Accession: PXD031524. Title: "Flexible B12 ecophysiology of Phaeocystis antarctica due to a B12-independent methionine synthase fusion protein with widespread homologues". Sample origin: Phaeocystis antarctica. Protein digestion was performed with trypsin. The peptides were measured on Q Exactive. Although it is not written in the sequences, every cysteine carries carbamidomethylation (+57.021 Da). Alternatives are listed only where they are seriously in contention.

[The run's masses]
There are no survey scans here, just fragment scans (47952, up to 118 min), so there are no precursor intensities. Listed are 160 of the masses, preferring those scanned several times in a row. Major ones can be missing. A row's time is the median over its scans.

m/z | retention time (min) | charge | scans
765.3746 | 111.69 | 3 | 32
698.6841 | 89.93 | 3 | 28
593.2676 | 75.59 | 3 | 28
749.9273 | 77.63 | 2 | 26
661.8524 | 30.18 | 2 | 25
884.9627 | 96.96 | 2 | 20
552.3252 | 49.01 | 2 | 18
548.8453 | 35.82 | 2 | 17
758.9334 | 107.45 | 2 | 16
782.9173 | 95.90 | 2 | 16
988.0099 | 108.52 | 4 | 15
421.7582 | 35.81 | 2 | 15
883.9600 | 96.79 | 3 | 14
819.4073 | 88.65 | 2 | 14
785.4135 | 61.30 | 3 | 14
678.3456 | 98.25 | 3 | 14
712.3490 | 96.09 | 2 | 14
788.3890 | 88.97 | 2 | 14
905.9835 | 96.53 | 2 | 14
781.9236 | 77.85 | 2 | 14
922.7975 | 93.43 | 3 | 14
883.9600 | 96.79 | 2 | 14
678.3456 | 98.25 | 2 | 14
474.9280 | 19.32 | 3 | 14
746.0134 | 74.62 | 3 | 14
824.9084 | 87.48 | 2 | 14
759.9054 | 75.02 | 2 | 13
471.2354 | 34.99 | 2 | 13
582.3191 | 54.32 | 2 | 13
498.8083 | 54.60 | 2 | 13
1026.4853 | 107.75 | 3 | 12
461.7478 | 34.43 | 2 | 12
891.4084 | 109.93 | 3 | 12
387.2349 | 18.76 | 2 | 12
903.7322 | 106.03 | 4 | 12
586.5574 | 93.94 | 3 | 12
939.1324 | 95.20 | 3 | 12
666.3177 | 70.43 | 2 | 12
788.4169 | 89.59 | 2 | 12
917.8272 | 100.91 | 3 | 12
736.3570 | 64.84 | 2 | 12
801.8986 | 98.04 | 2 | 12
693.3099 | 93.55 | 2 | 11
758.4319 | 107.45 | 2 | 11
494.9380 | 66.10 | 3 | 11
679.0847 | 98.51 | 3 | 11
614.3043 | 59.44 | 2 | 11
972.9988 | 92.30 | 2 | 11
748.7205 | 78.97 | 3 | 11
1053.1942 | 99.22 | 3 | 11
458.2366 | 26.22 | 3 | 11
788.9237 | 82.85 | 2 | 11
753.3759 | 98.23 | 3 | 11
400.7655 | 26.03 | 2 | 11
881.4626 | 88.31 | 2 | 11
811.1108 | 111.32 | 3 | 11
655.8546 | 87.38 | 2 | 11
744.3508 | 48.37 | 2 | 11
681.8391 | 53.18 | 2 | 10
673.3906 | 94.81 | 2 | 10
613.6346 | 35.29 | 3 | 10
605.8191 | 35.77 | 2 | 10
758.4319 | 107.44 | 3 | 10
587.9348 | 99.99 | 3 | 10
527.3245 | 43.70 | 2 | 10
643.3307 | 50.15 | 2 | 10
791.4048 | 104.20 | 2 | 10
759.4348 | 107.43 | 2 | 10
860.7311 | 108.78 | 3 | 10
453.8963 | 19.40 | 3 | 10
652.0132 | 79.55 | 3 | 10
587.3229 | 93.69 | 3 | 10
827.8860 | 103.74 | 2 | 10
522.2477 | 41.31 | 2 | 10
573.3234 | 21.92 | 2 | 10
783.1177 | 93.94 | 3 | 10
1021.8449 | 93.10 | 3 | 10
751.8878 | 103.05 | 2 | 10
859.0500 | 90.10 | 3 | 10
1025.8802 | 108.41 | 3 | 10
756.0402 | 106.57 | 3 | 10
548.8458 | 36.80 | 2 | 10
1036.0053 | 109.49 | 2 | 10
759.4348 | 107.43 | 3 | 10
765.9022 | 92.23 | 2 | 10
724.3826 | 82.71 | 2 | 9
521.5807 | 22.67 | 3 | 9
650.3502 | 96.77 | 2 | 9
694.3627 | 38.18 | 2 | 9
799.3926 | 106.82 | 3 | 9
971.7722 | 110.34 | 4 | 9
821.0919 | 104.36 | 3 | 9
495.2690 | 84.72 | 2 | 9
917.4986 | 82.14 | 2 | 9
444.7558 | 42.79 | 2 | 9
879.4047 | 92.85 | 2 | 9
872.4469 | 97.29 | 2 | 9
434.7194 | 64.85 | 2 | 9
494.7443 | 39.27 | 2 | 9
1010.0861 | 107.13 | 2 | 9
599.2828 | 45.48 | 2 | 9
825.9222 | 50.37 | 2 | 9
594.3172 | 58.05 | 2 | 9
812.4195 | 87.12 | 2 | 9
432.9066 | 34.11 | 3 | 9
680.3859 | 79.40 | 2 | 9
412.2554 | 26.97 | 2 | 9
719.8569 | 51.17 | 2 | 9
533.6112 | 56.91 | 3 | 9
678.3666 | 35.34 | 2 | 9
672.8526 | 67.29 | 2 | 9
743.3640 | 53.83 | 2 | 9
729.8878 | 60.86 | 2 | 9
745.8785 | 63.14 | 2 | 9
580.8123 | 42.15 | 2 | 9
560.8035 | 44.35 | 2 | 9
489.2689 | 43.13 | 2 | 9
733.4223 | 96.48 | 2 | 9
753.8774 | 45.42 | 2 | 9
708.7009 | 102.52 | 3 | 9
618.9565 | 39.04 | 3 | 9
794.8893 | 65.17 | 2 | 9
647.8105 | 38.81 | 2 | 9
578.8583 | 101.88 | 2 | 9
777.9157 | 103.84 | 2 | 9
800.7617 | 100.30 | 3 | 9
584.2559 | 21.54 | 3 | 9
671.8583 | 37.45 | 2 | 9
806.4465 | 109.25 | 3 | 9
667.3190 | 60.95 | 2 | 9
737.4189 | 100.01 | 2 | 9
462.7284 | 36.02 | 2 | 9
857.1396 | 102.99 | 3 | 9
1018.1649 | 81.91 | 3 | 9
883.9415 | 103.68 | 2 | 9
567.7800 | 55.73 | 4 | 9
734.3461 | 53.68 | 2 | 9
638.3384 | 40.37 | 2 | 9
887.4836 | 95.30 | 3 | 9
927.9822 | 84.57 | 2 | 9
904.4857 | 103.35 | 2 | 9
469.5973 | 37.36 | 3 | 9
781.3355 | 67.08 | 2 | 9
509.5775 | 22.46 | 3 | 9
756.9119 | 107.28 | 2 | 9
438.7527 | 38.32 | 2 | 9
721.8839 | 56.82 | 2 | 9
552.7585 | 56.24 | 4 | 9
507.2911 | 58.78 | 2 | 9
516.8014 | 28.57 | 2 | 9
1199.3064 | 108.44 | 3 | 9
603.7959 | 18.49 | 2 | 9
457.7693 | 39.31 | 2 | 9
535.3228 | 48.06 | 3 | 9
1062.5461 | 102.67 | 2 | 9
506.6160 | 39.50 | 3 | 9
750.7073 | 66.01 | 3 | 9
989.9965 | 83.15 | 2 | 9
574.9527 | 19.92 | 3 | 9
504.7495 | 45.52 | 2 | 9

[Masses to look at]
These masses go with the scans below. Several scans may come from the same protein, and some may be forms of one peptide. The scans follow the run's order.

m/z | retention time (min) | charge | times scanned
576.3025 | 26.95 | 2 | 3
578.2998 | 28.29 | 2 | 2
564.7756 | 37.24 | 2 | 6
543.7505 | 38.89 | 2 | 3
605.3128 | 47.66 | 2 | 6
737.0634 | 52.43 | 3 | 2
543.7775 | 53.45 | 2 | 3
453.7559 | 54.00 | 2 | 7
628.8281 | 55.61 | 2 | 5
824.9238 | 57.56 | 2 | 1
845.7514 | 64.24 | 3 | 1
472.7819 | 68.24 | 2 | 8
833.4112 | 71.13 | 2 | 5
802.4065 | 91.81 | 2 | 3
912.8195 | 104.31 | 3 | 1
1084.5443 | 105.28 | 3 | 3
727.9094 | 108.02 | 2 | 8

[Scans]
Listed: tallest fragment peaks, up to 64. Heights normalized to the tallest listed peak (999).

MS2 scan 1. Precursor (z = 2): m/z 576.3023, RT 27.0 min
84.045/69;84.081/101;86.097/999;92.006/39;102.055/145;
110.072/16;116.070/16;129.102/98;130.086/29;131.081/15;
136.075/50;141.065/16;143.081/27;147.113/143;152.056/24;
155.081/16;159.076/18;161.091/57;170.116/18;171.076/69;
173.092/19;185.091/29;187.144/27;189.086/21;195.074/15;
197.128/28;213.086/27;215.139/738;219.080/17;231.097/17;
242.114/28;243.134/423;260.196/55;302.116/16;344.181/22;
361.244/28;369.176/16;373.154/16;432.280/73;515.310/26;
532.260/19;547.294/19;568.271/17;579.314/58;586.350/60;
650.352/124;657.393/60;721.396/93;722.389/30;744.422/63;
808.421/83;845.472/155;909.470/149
Fragment ions: 84.045 imm(E-H2O) | 84.081 imm(K-NH3) | 86.097 imm(L/I) | 102.055 imm(E) | 129.102 y(1)-H2O | 130.086 y(1)-NH3 | 131.081 internal-SA-CO | 141.065 internal-SA-H2O | 143.081 internal-AA | 147.113 y(1) | 155.081 internal-AT-H2O | 159.076 internal-SA | 161.091 internal-TS-CO | 171.076 internal-TS-H2O | 173.092 internal-AT | 189.086 internal-TS | 213.086 internal-ET-H2O | 215.139 a(2) | 219.080 internal-AM[Oxidation] | 231.097 internal-ET | 243.134 b(2) | 260.196 y(2) | 344.181 b(3) | 361.244 y(3) | 432.280 y(4) | 579.314 y(5) | 650.352 y(6) | 657.393 y(7)-CH4SO | 721.396 y(7) | 744.422 y(8)-CH4SO | 808.421 y(8) | 845.472 y(9)-CH4SO | 909.470 y(9)
Peptide call: LETSAAM[Oxidation]ATIK
Confidence: very strong

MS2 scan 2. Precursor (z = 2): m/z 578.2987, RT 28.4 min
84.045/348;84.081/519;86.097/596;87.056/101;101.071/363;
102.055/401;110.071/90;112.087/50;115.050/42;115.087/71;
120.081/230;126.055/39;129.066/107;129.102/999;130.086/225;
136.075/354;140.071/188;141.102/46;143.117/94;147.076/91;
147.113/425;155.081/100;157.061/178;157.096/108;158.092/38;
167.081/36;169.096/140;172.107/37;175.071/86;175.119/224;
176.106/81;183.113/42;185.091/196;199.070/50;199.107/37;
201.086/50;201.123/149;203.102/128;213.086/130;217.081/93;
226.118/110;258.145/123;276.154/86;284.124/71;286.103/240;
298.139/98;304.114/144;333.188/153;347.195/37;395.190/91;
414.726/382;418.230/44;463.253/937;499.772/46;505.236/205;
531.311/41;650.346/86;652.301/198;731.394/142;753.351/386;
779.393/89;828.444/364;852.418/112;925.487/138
Fragment ions: 84.045 imm(E-H2O) | 84.081 imm(K-NH3) | 86.097 imm(L/I) | 102.055 a(1) | 129.102 y(1)-H2O | 130.086 y(1)-NH3 | 147.113 y(1) | 203.102 a(2) | 213.086 b(2)-H2O | 258.145 y(2)-H2O | 276.154 y(2) | 298.139 internal-PAE | 347.195 y(3) | 395.190 internal-PPAE | 414.726 y(8)(2+) | 418.230 y(4) | 463.253 y(9)(2+) | 531.311 y(5) | 731.394 y(7) | 828.444 y(8) | 925.487 y(9)
Peptide call: ETPPAELAAEK
Confidence: very strong

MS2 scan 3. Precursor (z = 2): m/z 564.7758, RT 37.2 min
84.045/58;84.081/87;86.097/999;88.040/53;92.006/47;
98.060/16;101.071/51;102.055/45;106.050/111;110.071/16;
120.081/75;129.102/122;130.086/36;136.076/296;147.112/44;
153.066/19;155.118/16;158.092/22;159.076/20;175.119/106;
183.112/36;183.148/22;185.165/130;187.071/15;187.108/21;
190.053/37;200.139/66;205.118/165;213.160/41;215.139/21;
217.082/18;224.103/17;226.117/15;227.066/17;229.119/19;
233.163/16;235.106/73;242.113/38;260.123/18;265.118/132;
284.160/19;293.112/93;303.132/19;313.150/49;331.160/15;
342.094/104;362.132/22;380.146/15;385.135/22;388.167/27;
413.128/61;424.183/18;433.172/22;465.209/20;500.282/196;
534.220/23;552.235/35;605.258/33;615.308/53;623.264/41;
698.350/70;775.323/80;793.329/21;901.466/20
Fragment ions: 84.045 imm(E-H2O) | 86.097 imm(L/I) | 88.040 y(1)-H2O | 102.055 imm(E) | 106.050 y(1) | 136.076 imm(Y) | 159.076 internal-SA | 185.165 internal-LV-CO | 187.108 y(2)-H2O | 205.118 y(2) | 213.160 internal-LV | 215.139 internal-TL | 217.082 internal-ES | 242.113 internal-SAT-H2O | 260.123 internal-SAT | 265.118 a(2) | 293.112 b(2) | 331.160 internal-SATA | 362.132 b(3)-H2O | 380.146 b(3) | 433.172 b(4)-H2O | 534.220 b(5)-H2O | 552.235 b(5) | 605.258 b(6)-H2O | 623.264 b(6) | 793.329 b(8)-H2O
Peptide call: YESATASTLVS
Confidence: strong

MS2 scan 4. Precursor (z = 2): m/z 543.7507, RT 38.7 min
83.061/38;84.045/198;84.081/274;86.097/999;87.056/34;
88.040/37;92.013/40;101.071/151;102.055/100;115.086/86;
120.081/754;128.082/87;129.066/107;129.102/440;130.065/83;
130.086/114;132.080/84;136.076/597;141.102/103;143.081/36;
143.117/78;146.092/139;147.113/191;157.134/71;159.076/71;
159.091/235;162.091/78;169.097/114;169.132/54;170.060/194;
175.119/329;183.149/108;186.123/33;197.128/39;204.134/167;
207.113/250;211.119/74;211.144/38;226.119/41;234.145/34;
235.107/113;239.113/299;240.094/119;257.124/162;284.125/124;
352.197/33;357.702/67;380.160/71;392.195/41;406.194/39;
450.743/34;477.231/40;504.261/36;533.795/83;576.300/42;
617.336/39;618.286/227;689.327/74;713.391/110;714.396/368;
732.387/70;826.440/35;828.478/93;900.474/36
Fragment ions: 84.045 imm(E-H2O) | 84.081 imm(K-NH3) | 102.055 imm(E) | 120.081 imm(F) | 129.102 y(1)-H2O | 130.086 y(1)-NH3 | 136.076 imm(Y) | 147.113 y(1) | 186.123 y(2)-H2O | 204.134 y(2) | 207.113 a(2) | 235.107 b(2) | 284.125 internal-PEG | 380.160 b(3)-H2O | 392.195 y(4) | 618.286 y(6) | 689.327 y(7)
Peptide call: FSYAPEGMGK
Confidence: very strong

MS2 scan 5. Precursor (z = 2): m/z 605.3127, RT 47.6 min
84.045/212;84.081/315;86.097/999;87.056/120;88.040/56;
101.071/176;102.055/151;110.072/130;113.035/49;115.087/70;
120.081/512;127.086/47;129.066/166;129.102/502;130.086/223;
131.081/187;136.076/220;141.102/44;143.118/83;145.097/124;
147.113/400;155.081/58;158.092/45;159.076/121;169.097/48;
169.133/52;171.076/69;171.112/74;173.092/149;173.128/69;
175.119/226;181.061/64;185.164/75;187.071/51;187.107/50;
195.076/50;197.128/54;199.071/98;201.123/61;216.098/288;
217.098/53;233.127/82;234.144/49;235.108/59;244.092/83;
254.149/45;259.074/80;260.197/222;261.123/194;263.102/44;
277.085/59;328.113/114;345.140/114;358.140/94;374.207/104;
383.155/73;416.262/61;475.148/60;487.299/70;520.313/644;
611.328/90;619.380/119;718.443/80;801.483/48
Fragment ions: 84.045 imm(E-H2O) | 84.081 imm(K-NH3) | 86.097 imm(L/I) | 87.056 imm(N) | 102.055 imm(E) | 129.102 y(1)-H2O | 130.086 y(1)-NH3 | 136.076 imm(Y) | 147.113 y(1) | 199.071 b(2)-NH3 | 216.098 b(2) | 260.197 y(2) | 328.113 b(3)-NH3 | 345.140 b(3) | 374.207 internal-PYL | 475.148 b(4)-NH3 | 520.313 y(4) | 619.380 y(5) | 718.443 y(6) | 801.483 y(7)-CH4SO
Peptide call: TNEM[Oxidation]VVPYLK
Confidence: very strong

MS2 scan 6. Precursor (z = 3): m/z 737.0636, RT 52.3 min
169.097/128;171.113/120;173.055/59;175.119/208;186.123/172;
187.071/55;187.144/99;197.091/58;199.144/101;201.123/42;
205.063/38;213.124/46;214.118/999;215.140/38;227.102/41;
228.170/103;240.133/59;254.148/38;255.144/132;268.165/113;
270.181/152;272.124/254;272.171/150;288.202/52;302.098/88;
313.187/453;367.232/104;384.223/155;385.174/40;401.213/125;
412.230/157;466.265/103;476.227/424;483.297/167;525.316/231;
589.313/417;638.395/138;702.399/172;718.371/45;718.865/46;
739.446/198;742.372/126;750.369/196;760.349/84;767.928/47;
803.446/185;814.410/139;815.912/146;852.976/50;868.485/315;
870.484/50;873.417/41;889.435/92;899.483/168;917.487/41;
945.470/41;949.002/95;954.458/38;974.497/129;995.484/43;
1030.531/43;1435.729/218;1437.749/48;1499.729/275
Fragment ions: 169.097 internal-PA | 171.113 internal-VA | 175.119 y(1) | 186.123 a(2) | 187.071 internal-GE | 187.144 internal-TI-CO | 197.091 b(2)-NH3 | 199.144 internal-VV | 205.063 internal-GM[Oxidation] | 214.118 b(2) | 215.140 internal-TI | 228.170 internal-VK | 255.144 y(2)-NH3 | 270.181 internal-VVA | 272.171 y(2) | 313.187 b(3) | 384.223 internal-NVVA | 412.230 y(4)-CH4SO | 466.265 b(5)-NH3 | 476.227 y(4) | 483.297 b(5) | 525.316 b(12)(2+) | 589.313 y(5) | 638.395 y(6)-CH4SO | 702.399 y(6) | 718.371 y(17)-CH4SO(2+) | 739.446 y(7)-CH4SO | 750.369 y(17)(2+) | 803.446 y(7) | 814.410 y(18)(2+) | 868.485 y(8)-CH4SO | 949.002 y(21)(2+) | 1435.729 y(17)-CH4SO | 1499.729 y(17)
Peptide call: VNVVAVKPAGGGGGGGETILGM[Oxidation]PR
Confidence: very strong

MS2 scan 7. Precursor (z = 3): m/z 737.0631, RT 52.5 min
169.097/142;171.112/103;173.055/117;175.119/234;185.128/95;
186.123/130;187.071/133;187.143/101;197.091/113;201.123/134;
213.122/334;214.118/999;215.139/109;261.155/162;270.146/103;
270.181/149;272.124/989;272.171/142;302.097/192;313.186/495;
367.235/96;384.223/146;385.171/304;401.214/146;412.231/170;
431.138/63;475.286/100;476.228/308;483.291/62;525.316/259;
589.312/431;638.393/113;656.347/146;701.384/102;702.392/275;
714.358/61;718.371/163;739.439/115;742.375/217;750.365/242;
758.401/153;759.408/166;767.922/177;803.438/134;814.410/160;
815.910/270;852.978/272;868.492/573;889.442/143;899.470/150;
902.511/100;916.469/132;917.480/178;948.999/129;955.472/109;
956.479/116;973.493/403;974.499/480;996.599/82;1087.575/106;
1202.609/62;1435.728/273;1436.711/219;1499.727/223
Same precursor as scan 6 and at about the same time. Recurring here: that scan's y(4), y(5), y(6), y(7), y(17), y(17)(2+), y(18)(2+) and y(21)(2+).
Fragment ions: 175.119 y(1) | 186.123 a(2) | 197.091 b(2)-NH3 | 214.118 b(2) | 270.181 internal-VVA | 272.171 y(2) | 313.186 b(3) | 384.223 internal-NVVA | 412.231 y(4)-CH4SO | 476.228 y(4) | 483.291 b(5) | 525.316 y(5)-CH4SO | 589.312 y(5) | 638.393 y(6)-CH4SO | 702.392 y(6) | 718.371 y(17)-CH4SO(2+) | 750.365 y(17)(2+) | 803.438 y(7) | 814.410 y(18)(2+) | 868.492 y(8)-CH4SO | 899.470 y(20)(2+) | 948.999 y(21)(2+) | 1435.728 y(17)-CH4SO | 1499.727 y(17)
Peptide call: VNVVAVKPAGGGGGGGETILGM[Oxidation]PR
Confidence: very strong

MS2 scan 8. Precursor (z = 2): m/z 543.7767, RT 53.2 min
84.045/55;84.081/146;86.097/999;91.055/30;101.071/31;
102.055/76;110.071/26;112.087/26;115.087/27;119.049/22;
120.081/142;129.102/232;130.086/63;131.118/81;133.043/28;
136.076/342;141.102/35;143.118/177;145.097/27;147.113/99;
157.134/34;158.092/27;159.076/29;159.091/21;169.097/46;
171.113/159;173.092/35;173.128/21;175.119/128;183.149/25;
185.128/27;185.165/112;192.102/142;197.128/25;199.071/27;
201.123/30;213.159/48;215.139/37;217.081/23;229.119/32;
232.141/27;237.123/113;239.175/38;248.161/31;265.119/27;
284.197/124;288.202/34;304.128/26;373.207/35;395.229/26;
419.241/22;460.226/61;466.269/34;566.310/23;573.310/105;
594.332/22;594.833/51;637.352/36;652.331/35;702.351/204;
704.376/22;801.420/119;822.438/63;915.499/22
Fragment ions: 84.081 imm(K-NH3) | 86.097 imm(L/I) | 120.081 imm(F) | 129.102 y(1)-H2O | 130.086 y(1)-NH3 | 136.076 imm(Y) | 143.118 internal-GL-CO | 147.113 y(1) | 157.134 internal-LA-CO | 159.076 internal-TG | 171.113 internal-GL | 185.128 internal-LA | 237.123 a(2) | 248.161 y(2) | 265.119 b(2) | 304.128 b(3)-H2O | 395.229 y(3) | 466.269 y(4) | 652.331 y(6) | 822.438 y(8)
Peptide call: YTGLADAFTK
Confidence: very strong

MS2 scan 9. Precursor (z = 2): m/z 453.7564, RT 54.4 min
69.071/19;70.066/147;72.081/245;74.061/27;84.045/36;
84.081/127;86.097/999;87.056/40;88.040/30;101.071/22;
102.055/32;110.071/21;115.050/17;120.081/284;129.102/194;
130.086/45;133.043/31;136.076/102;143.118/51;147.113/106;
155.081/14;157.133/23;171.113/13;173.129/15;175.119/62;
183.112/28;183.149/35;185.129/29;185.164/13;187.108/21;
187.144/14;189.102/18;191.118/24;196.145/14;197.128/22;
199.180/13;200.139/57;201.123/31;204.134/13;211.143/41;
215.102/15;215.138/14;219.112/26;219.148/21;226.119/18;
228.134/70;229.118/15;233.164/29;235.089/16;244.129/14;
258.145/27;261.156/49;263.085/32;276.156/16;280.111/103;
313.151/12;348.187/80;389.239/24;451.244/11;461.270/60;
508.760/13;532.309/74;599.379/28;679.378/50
Fragment ions: 84.081 imm(K-NH3) | 86.097 imm(L/I) | 87.056 imm(N) | 115.050 internal-GG | 120.081 imm(F) | 129.102 y(1)-H2O | 130.086 y(1)-NH3 | 147.113 y(1) | 173.129 a(2) | 183.112 b(2)-H2O | 187.108 y(2)-NH3 | 191.118 internal-FA-CO | 201.123 b(2) | 204.134 y(2) | 219.112 internal-FA | 244.129 y(3)-NH3 | 261.156 y(3) | 532.309 b(5)
Peptide call: SLLFANGGK
Confidence: moderate

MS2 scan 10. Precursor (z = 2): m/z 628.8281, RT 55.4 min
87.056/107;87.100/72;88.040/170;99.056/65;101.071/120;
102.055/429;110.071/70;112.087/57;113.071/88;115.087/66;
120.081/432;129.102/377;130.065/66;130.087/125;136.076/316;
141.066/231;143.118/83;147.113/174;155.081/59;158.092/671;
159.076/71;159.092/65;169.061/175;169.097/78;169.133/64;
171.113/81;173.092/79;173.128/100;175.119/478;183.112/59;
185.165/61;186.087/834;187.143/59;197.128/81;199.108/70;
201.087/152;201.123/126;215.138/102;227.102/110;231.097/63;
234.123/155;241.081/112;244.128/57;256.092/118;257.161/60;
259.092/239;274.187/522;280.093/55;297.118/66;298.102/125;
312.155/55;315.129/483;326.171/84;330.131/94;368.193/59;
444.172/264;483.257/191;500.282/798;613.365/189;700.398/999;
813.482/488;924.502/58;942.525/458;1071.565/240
Fragment ions: 87.056 a(1) | 102.055 imm(E) | 112.087 imm(R-NH3) | 158.092 a(2) | 169.061 b(2)-NH3 | 173.092 internal-AE-CO | 173.128 internal-IS-CO | 175.119 y(1) | 183.112 internal-IS-H2O | 186.087 b(2) | 199.108 internal-PE-CO | 201.087 internal-AE | 201.123 internal-IS | 227.102 internal-PE | 231.097 internal-EE-CO | 241.081 internal-EE-H2O | 257.161 y(2)-NH3 | 259.092 internal-EE | 274.187 y(2) | 297.118 b(3)-H2O | 298.102 b(3)-NH3 | 315.129 b(3) | 326.171 internal-PEV | 330.131 internal-AEE | 444.172 b(4) | 483.257 y(4)-NH3 | 500.282 y(4) | 613.365 y(5) | 700.398 y(6) | 813.482 y(7) | 942.525 y(8) | 1071.565 y(9)
Peptide call: NAEEISIPEVR
Confidence: very strong

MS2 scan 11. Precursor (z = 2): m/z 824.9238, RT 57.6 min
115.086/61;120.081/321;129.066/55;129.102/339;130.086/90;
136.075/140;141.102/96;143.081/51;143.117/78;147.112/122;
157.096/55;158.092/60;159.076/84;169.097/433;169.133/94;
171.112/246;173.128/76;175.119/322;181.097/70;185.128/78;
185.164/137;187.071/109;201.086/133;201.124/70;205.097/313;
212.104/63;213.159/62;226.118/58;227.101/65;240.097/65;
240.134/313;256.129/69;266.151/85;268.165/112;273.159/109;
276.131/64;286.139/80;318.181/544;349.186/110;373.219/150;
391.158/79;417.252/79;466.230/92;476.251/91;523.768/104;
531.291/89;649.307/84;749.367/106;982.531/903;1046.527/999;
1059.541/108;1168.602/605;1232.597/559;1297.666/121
Fragment ions: 120.081 imm(F) | 158.092 y(1)-NH3 | 175.119 y(1) | 205.097 b(2) | 256.129 internal-GTP | 286.139 internal-VGE | 318.181 b(3) | 373.219 y(3) | 417.252 b(4) | 466.230 y(9)-H2O(2+) | 523.768 y(10)(2+) | 531.291 y(5) | 749.367 y(7) | 982.531 y(10)-CH4SO | 1046.527 y(10) | 1168.602 y(12)-CH4SO | 1232.597 y(12)
Peptide call: FGLVGEPTVM[Oxidation]AGTPTR
Confidence: very strong

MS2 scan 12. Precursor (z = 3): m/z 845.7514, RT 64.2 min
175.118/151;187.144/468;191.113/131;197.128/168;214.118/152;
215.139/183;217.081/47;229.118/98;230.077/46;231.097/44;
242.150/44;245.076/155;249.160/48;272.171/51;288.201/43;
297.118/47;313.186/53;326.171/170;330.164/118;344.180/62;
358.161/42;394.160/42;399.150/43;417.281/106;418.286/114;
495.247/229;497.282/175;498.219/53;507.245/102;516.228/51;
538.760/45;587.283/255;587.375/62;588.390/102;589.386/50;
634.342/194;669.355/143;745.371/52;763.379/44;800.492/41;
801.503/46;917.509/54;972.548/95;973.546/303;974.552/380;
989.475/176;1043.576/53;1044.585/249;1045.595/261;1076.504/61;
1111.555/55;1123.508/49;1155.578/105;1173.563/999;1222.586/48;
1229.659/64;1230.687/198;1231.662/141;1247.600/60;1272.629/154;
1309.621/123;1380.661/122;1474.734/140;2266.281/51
Fragment ions: 175.118 y(1) | 187.144 a(2) | 197.128 b(2)-H2O | 215.139 b(2) | 229.118 internal-EV | 231.097 internal-TE | 242.150 internal-IQ | 272.171 y(2) | 326.171 b(3)-H2O | 344.180 b(3) | 358.161 internal-EEV | 394.160 internal-TEY | 495.247 y(8)(2+) | 497.282 y(4) | 507.245 b(4) | 538.760 y(9)(2+) | 587.283 y(10)(2+) | 634.342 y(5) | 745.371 y(6)-H2O | 763.379 y(6) | 989.475 y(8) | 1076.504 y(9) | 1173.563 y(10) | 1272.629 y(11)
Peptide call: LTEYIQSAEEVVPSPEEHPQPR
Confidence: very strong

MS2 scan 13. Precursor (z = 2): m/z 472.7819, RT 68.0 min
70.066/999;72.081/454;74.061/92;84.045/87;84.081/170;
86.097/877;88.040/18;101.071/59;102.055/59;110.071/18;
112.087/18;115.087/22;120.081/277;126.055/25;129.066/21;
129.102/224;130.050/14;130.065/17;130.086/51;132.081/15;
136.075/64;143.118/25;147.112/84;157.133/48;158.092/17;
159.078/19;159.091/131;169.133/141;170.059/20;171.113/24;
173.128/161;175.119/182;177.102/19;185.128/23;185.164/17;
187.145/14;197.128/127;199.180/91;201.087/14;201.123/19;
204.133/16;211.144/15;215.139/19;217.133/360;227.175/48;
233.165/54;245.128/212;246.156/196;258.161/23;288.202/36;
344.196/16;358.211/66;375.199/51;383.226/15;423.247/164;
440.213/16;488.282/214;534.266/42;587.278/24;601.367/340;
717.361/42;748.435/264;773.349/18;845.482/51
Fragment ions: 70.066 imm(P) | 72.081 imm(V) | 84.045 imm(E-H2O) | 86.097 imm(L/I) | 102.055 imm(E) | 112.087 imm(R-NH3) | 120.081 imm(F) | 158.092 y(1)-NH3 | 169.133 a(2) | 175.119 y(1) | 197.128 b(2) | 199.180 internal-LL-CO | 201.087 internal-EA | 217.133 internal-PF-CO | 227.175 internal-LL | 245.128 internal-PF | 246.156 y(2) | 344.196 b(3) | 358.211 internal-PFL | 375.199 y(3) | 423.247 y(7)(2+) | 488.282 y(4) | 601.367 y(5) | 748.435 y(6) | 845.482 y(7)
Peptide call: VPFLLEAR
Confidence: very strong

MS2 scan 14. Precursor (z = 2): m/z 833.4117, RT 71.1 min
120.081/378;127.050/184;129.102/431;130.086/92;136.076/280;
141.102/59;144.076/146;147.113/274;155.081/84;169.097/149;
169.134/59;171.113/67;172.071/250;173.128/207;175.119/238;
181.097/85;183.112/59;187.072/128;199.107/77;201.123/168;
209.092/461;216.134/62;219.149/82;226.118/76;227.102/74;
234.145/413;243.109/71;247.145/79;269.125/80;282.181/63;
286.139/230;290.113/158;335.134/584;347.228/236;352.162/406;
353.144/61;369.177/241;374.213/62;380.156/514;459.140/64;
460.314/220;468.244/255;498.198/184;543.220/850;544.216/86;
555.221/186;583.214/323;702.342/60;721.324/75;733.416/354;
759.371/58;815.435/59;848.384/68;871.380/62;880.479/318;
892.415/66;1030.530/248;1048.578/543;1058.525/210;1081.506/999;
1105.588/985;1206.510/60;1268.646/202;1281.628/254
Fragment ions: 120.081 imm(F) | 129.102 y(1)-H2O | 130.086 y(1)-NH3 | 136.076 imm(Y) | 141.102 internal-PA-CO | 144.076 internal-GN-CO | 147.113 y(1) | 155.081 internal-PG | 169.097 internal-PA | 172.071 internal-GN | 173.128 internal-LS-CO | 183.112 internal-LS-H2O | 199.107 a(2) | 201.123 internal-LS | 209.092 b(2)-H2O | 216.134 y(2)-H2O | 226.118 internal-GPA | 227.102 b(2) | 234.145 y(2) | 269.125 internal-PGN | 335.134 internal-GNY | 347.228 y(3) | 380.156 b(4)-H2O | 460.314 y(4) | 543.220 b(5)-H2O | 733.416 y(7) | 880.479 y(8) | 1048.578 y(10) | 1105.588 y(11) | 1206.510 b(12) | 1268.646 y(12)
Peptide call: EPGNYGPAFGSELLSK
Confidence: very strong

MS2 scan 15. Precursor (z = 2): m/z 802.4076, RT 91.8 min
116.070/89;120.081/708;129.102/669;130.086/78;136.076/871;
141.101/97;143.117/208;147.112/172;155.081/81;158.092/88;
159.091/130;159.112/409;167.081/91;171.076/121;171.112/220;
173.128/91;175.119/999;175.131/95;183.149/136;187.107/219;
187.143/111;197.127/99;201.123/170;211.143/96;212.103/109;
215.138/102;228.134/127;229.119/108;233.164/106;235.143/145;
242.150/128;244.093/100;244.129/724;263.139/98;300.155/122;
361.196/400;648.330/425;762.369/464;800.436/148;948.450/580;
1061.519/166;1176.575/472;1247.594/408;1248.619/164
Fragment ions: 143.117 internal-GL-CO | 158.092 y(1)-NH3 | 159.091 imm(W) | 159.112 a(2) | 171.112 internal-GL | 173.128 internal-VT-CO | 175.119 y(1) | 187.107 b(2) | 201.123 internal-VT | 229.119 internal-DL | 242.150 internal-GLA | 244.129 b(3) | 300.155 internal-LAD | 648.330 y(6) | 762.369 y(7) | 948.450 y(8) | 1176.575 y(10) | 1247.594 y(11)
Peptide call: SVGLADLWNGVTTDR
Confidence: very strong

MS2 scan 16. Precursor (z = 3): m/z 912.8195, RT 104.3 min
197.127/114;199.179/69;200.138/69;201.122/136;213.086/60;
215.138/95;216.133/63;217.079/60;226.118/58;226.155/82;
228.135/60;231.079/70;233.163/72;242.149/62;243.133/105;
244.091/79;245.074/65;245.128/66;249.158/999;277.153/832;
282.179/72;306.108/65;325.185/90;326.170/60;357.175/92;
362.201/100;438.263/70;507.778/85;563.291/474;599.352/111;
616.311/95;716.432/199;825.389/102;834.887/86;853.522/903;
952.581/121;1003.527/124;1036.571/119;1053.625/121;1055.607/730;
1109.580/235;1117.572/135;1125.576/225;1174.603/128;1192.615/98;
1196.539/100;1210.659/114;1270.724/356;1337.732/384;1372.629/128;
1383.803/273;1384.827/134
Fragment ions: 200.138 y(2)-H2O | 201.122 y(2)-NH3 | 215.138 internal-LE-CO | 216.133 internal-SK | 217.079 internal-DE-CO | 226.155 internal-KP | 242.149 internal-GAL | 243.133 internal-LE | 244.091 internal-EN | 245.074 internal-DE | 249.158 a(2) | 277.153 b(2) | 357.175 internal-LEN | 362.201 y(4) | 716.432 y(8) | 1055.607 y(11) | 1109.580 y(21)(2+) | 1270.724 y(13) | 1383.803 y(14)
Peptide call: YLLENVDYDEVLSKPLEGALLSGAK
Confidence: strong

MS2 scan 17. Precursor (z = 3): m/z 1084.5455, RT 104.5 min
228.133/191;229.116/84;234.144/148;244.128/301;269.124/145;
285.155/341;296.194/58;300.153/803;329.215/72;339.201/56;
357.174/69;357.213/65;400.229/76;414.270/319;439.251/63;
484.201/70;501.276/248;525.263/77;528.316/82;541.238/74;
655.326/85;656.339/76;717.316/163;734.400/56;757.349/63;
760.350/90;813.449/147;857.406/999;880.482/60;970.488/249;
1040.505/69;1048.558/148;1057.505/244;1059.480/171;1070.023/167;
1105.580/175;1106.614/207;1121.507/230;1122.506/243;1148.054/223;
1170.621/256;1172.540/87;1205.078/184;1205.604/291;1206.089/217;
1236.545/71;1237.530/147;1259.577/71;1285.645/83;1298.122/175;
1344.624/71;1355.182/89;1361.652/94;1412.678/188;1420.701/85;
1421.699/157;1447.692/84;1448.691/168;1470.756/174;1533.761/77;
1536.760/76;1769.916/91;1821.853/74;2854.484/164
Fragment ions: 234.144 y(2) | 244.128 b(3) | 269.124 internal-PGN | 300.153 internal-LAD | 329.215 y(3)-H2O | 339.201 b(4)-H2O | 357.174 internal-GLAD | 357.213 b(4) | 525.263 b(6)-H2O | 880.482 y(8) | 1048.558 y(10) | 1070.023 y(20)(2+) | 1105.580 y(11) | 1148.054 y(22)(2+) | 1205.078 y(23)(2+) | 1298.122 y(24)(2+) | 1412.678 b(14)-NH3 | 1421.699 y(14)-H2O | 1447.692 y(27)(2+) | 1536.760 y(15)
Peptide call: SVGLADLWNGVTTDREPGNYGPAFGSELLSK with an M+1 precursor
Confidence: strong

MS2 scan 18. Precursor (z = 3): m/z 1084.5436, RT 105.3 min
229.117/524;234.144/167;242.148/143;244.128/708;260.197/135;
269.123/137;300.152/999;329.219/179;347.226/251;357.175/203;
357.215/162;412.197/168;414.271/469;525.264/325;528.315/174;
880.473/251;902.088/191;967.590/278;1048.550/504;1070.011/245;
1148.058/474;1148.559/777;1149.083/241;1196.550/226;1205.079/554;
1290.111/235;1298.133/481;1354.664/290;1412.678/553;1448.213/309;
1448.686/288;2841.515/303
Fragment ions: 229.117 internal-DL | 234.144 y(2) | 242.148 internal-GLA | 244.128 b(3) | 269.123 internal-PGN | 300.152 internal-LAD | 329.219 y(3)-H2O | 347.226 y(3) | 357.175 internal-GLAD | 357.215 b(4) | 525.264 b(6)-H2O | 880.473 y(8) | 1048.550 y(10) | 1070.011 y(20)(2+) | 1148.058 y(22)(2+) | 1148.559 y(22)(2+) isotope | 1196.550 y(23)-NH3(2+) | 1205.079 y(23)(2+) | 1298.133 y(24)(2+) | 1354.664 y(25)(2+) | 1412.678 b(14)-NH3
Peptide call: SVGLADLWNGVTTDREPGNYGPAFGSELLSK with an M+1 precursor
Confidence: strong

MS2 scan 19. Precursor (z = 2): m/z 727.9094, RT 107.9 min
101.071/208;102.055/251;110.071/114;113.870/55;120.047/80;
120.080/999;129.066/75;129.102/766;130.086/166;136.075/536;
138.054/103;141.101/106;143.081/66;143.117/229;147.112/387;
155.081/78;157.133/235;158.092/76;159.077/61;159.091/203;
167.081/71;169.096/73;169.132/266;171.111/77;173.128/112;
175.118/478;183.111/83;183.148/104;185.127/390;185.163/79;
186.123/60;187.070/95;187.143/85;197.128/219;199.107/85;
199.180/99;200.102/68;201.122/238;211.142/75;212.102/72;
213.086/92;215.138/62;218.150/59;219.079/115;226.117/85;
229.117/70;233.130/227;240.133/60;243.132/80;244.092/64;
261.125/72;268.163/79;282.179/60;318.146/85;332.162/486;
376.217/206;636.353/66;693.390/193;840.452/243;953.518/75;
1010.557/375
Fragment ions: 120.080 imm(F) | 129.102 y(1)-H2O | 130.086 y(1)-NH3 | 147.112 y(1) | 157.133 a(2) | 185.127 b(2) | 201.122 y(2)-NH3 | 218.150 y(2) | 268.163 b(3)-CH4SO | 318.146 internal-M[Oxidation]IG | 332.162 b(3) | 376.217 y(4) | 693.390 y(7) | 840.452 y(8) | 1010.557 y(10)
Peptide call: LAM[Oxidation]IGLFGFLSAAK
Confidence: very strong

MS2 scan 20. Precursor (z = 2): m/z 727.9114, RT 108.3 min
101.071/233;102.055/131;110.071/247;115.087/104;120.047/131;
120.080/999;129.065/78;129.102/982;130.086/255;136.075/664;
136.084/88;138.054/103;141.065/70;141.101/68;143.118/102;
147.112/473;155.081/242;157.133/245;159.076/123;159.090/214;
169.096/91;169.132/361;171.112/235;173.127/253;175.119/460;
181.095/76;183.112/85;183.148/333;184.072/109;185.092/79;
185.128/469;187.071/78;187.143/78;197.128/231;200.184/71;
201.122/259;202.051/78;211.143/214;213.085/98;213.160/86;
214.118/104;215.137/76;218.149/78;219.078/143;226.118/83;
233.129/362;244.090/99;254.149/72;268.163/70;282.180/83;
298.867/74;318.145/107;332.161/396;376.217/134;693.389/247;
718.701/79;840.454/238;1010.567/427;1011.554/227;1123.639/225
Same precursor as scan 19 and at about the same time. Recurring here: that scan's b(2), b(3), y(1), y(2), y(4), y(7), y(8) and y(10).
Fragment ions: 120.080 imm(F) | 129.102 y(1)-H2O | 130.086 y(1)-NH3 | 147.112 y(1) | 157.133 a(2) | 185.128 b(2) | 201.122 y(2)-NH3 | 218.149 y(2) | 268.163 b(3)-CH4SO | 318.145 internal-M[Oxidation]IG | 332.161 b(3) | 376.217 y(4) | 693.389 y(7) | 840.454 y(8) | 1010.567 y(10) | 1123.639 y(11)
Peptide call: LAM[Oxidation]IGLFGFLSAAK
Confidence: strong

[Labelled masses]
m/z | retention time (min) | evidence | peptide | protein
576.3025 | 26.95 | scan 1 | LETSAAM[Oxidation]ATIK | DJ-1/PfpI domain-containing protein (A0A7S0NBL2)
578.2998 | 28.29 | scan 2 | ETPPAELAAEK | serine--tRNA ligase (A0A7S0F1D6)
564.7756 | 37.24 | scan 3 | YESATASTLVS | Small ribosomal subunit protein uS15 N-terminal domain-containing protein (A0A7S0HSF7)
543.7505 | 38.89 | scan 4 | FSYAPEGMGK | Uncharacterized protein (A0A7S0F3K9)
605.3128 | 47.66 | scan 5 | TNEM[Oxidation]VVPYLK | ABC transporter domain-containing protein (A0A7S0E200)
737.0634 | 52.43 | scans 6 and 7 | VNVVAVKPAGGGGGGGETILGM[Oxidation]PR | Uncharacterized protein (A0A7S0HA35)
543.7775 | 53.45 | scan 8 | YTGLADAFTK | Mitochondrial carrier protein (A0A7S0EB55)
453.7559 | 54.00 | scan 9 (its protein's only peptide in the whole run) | SLLFANGGK (uncertain) | Uncharacterized protein (A0A7S0EG64), if the peptide is right (rests on one peptide)
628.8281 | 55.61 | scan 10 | NAEEISIPEVR | ABC transporter domain-containing protein (A0A7S0E200)
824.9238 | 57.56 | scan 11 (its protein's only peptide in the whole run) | FGLVGEPTVM[Oxidation]AGTPTR | Gamma-glutamylcyclotransferase (A0A7S0DZU1) (rests on one peptide)
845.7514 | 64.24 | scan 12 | LTEYIQSAEEVVPSPEEHPQPR | Uncharacterized protein (A0A7S0HA35)
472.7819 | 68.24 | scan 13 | VPFLLEAR | DJ-1/PfpI domain-containing protein (A0A7S0NBL2)
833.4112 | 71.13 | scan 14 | EPGNYGPAFGSELLSK | Uncharacterized protein (A0A7S0F3K9)
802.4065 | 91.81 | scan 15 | SVGLADLWNGVTTDR | Uncharacterized protein (A0A7S0F3K9)
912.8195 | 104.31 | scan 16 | YLLENVDYDEVLSKPLEGALLSGAK | Uncharacterized protein (A0A7S0HA35)
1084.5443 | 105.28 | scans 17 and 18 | SVGLADLWNGVTTDREPGNYGPAFGSELLSK with an M+1 precursor | Uncharacterized protein (A0A7S0F3K9)
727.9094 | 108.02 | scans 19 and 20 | LAM[Oxidation]IGLFGFLSAAK | Chlorophyll a-b binding protein, chloroplastic (A0A7S0NE68)

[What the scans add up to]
- Scans 1 and 13: 2 peptides of DJ-1/PfpI domain-containing protein (PANT1444_LOCUS17454, A0A7S0NBL2). These scans cover residues 98-108 and 189-196 of its 241 residues.
- Scans 4, 14, 15, 17 and 18: 4 peptides of Uncharacterized protein (PANT1444_LOCUS16508, A0A7S0F3K9). These scans cover residues 69-78 and 199-229 of its 271 residues.
- Scans 5 and 10: 2 peptides of ABC transporter domain-containing protein (PANT1444_LOCUS2850, A0A7S0E200). These scans cover residues 296-306 and 372-381 of its 566 residues.
- Scans 6, 7, 12 and 16: 3 peptides of Uncharacterized protein (PANT1444_LOCUS4000, A0A7S0HA35). These scans cover residues 63-84 and 89-137 of its 190 residues.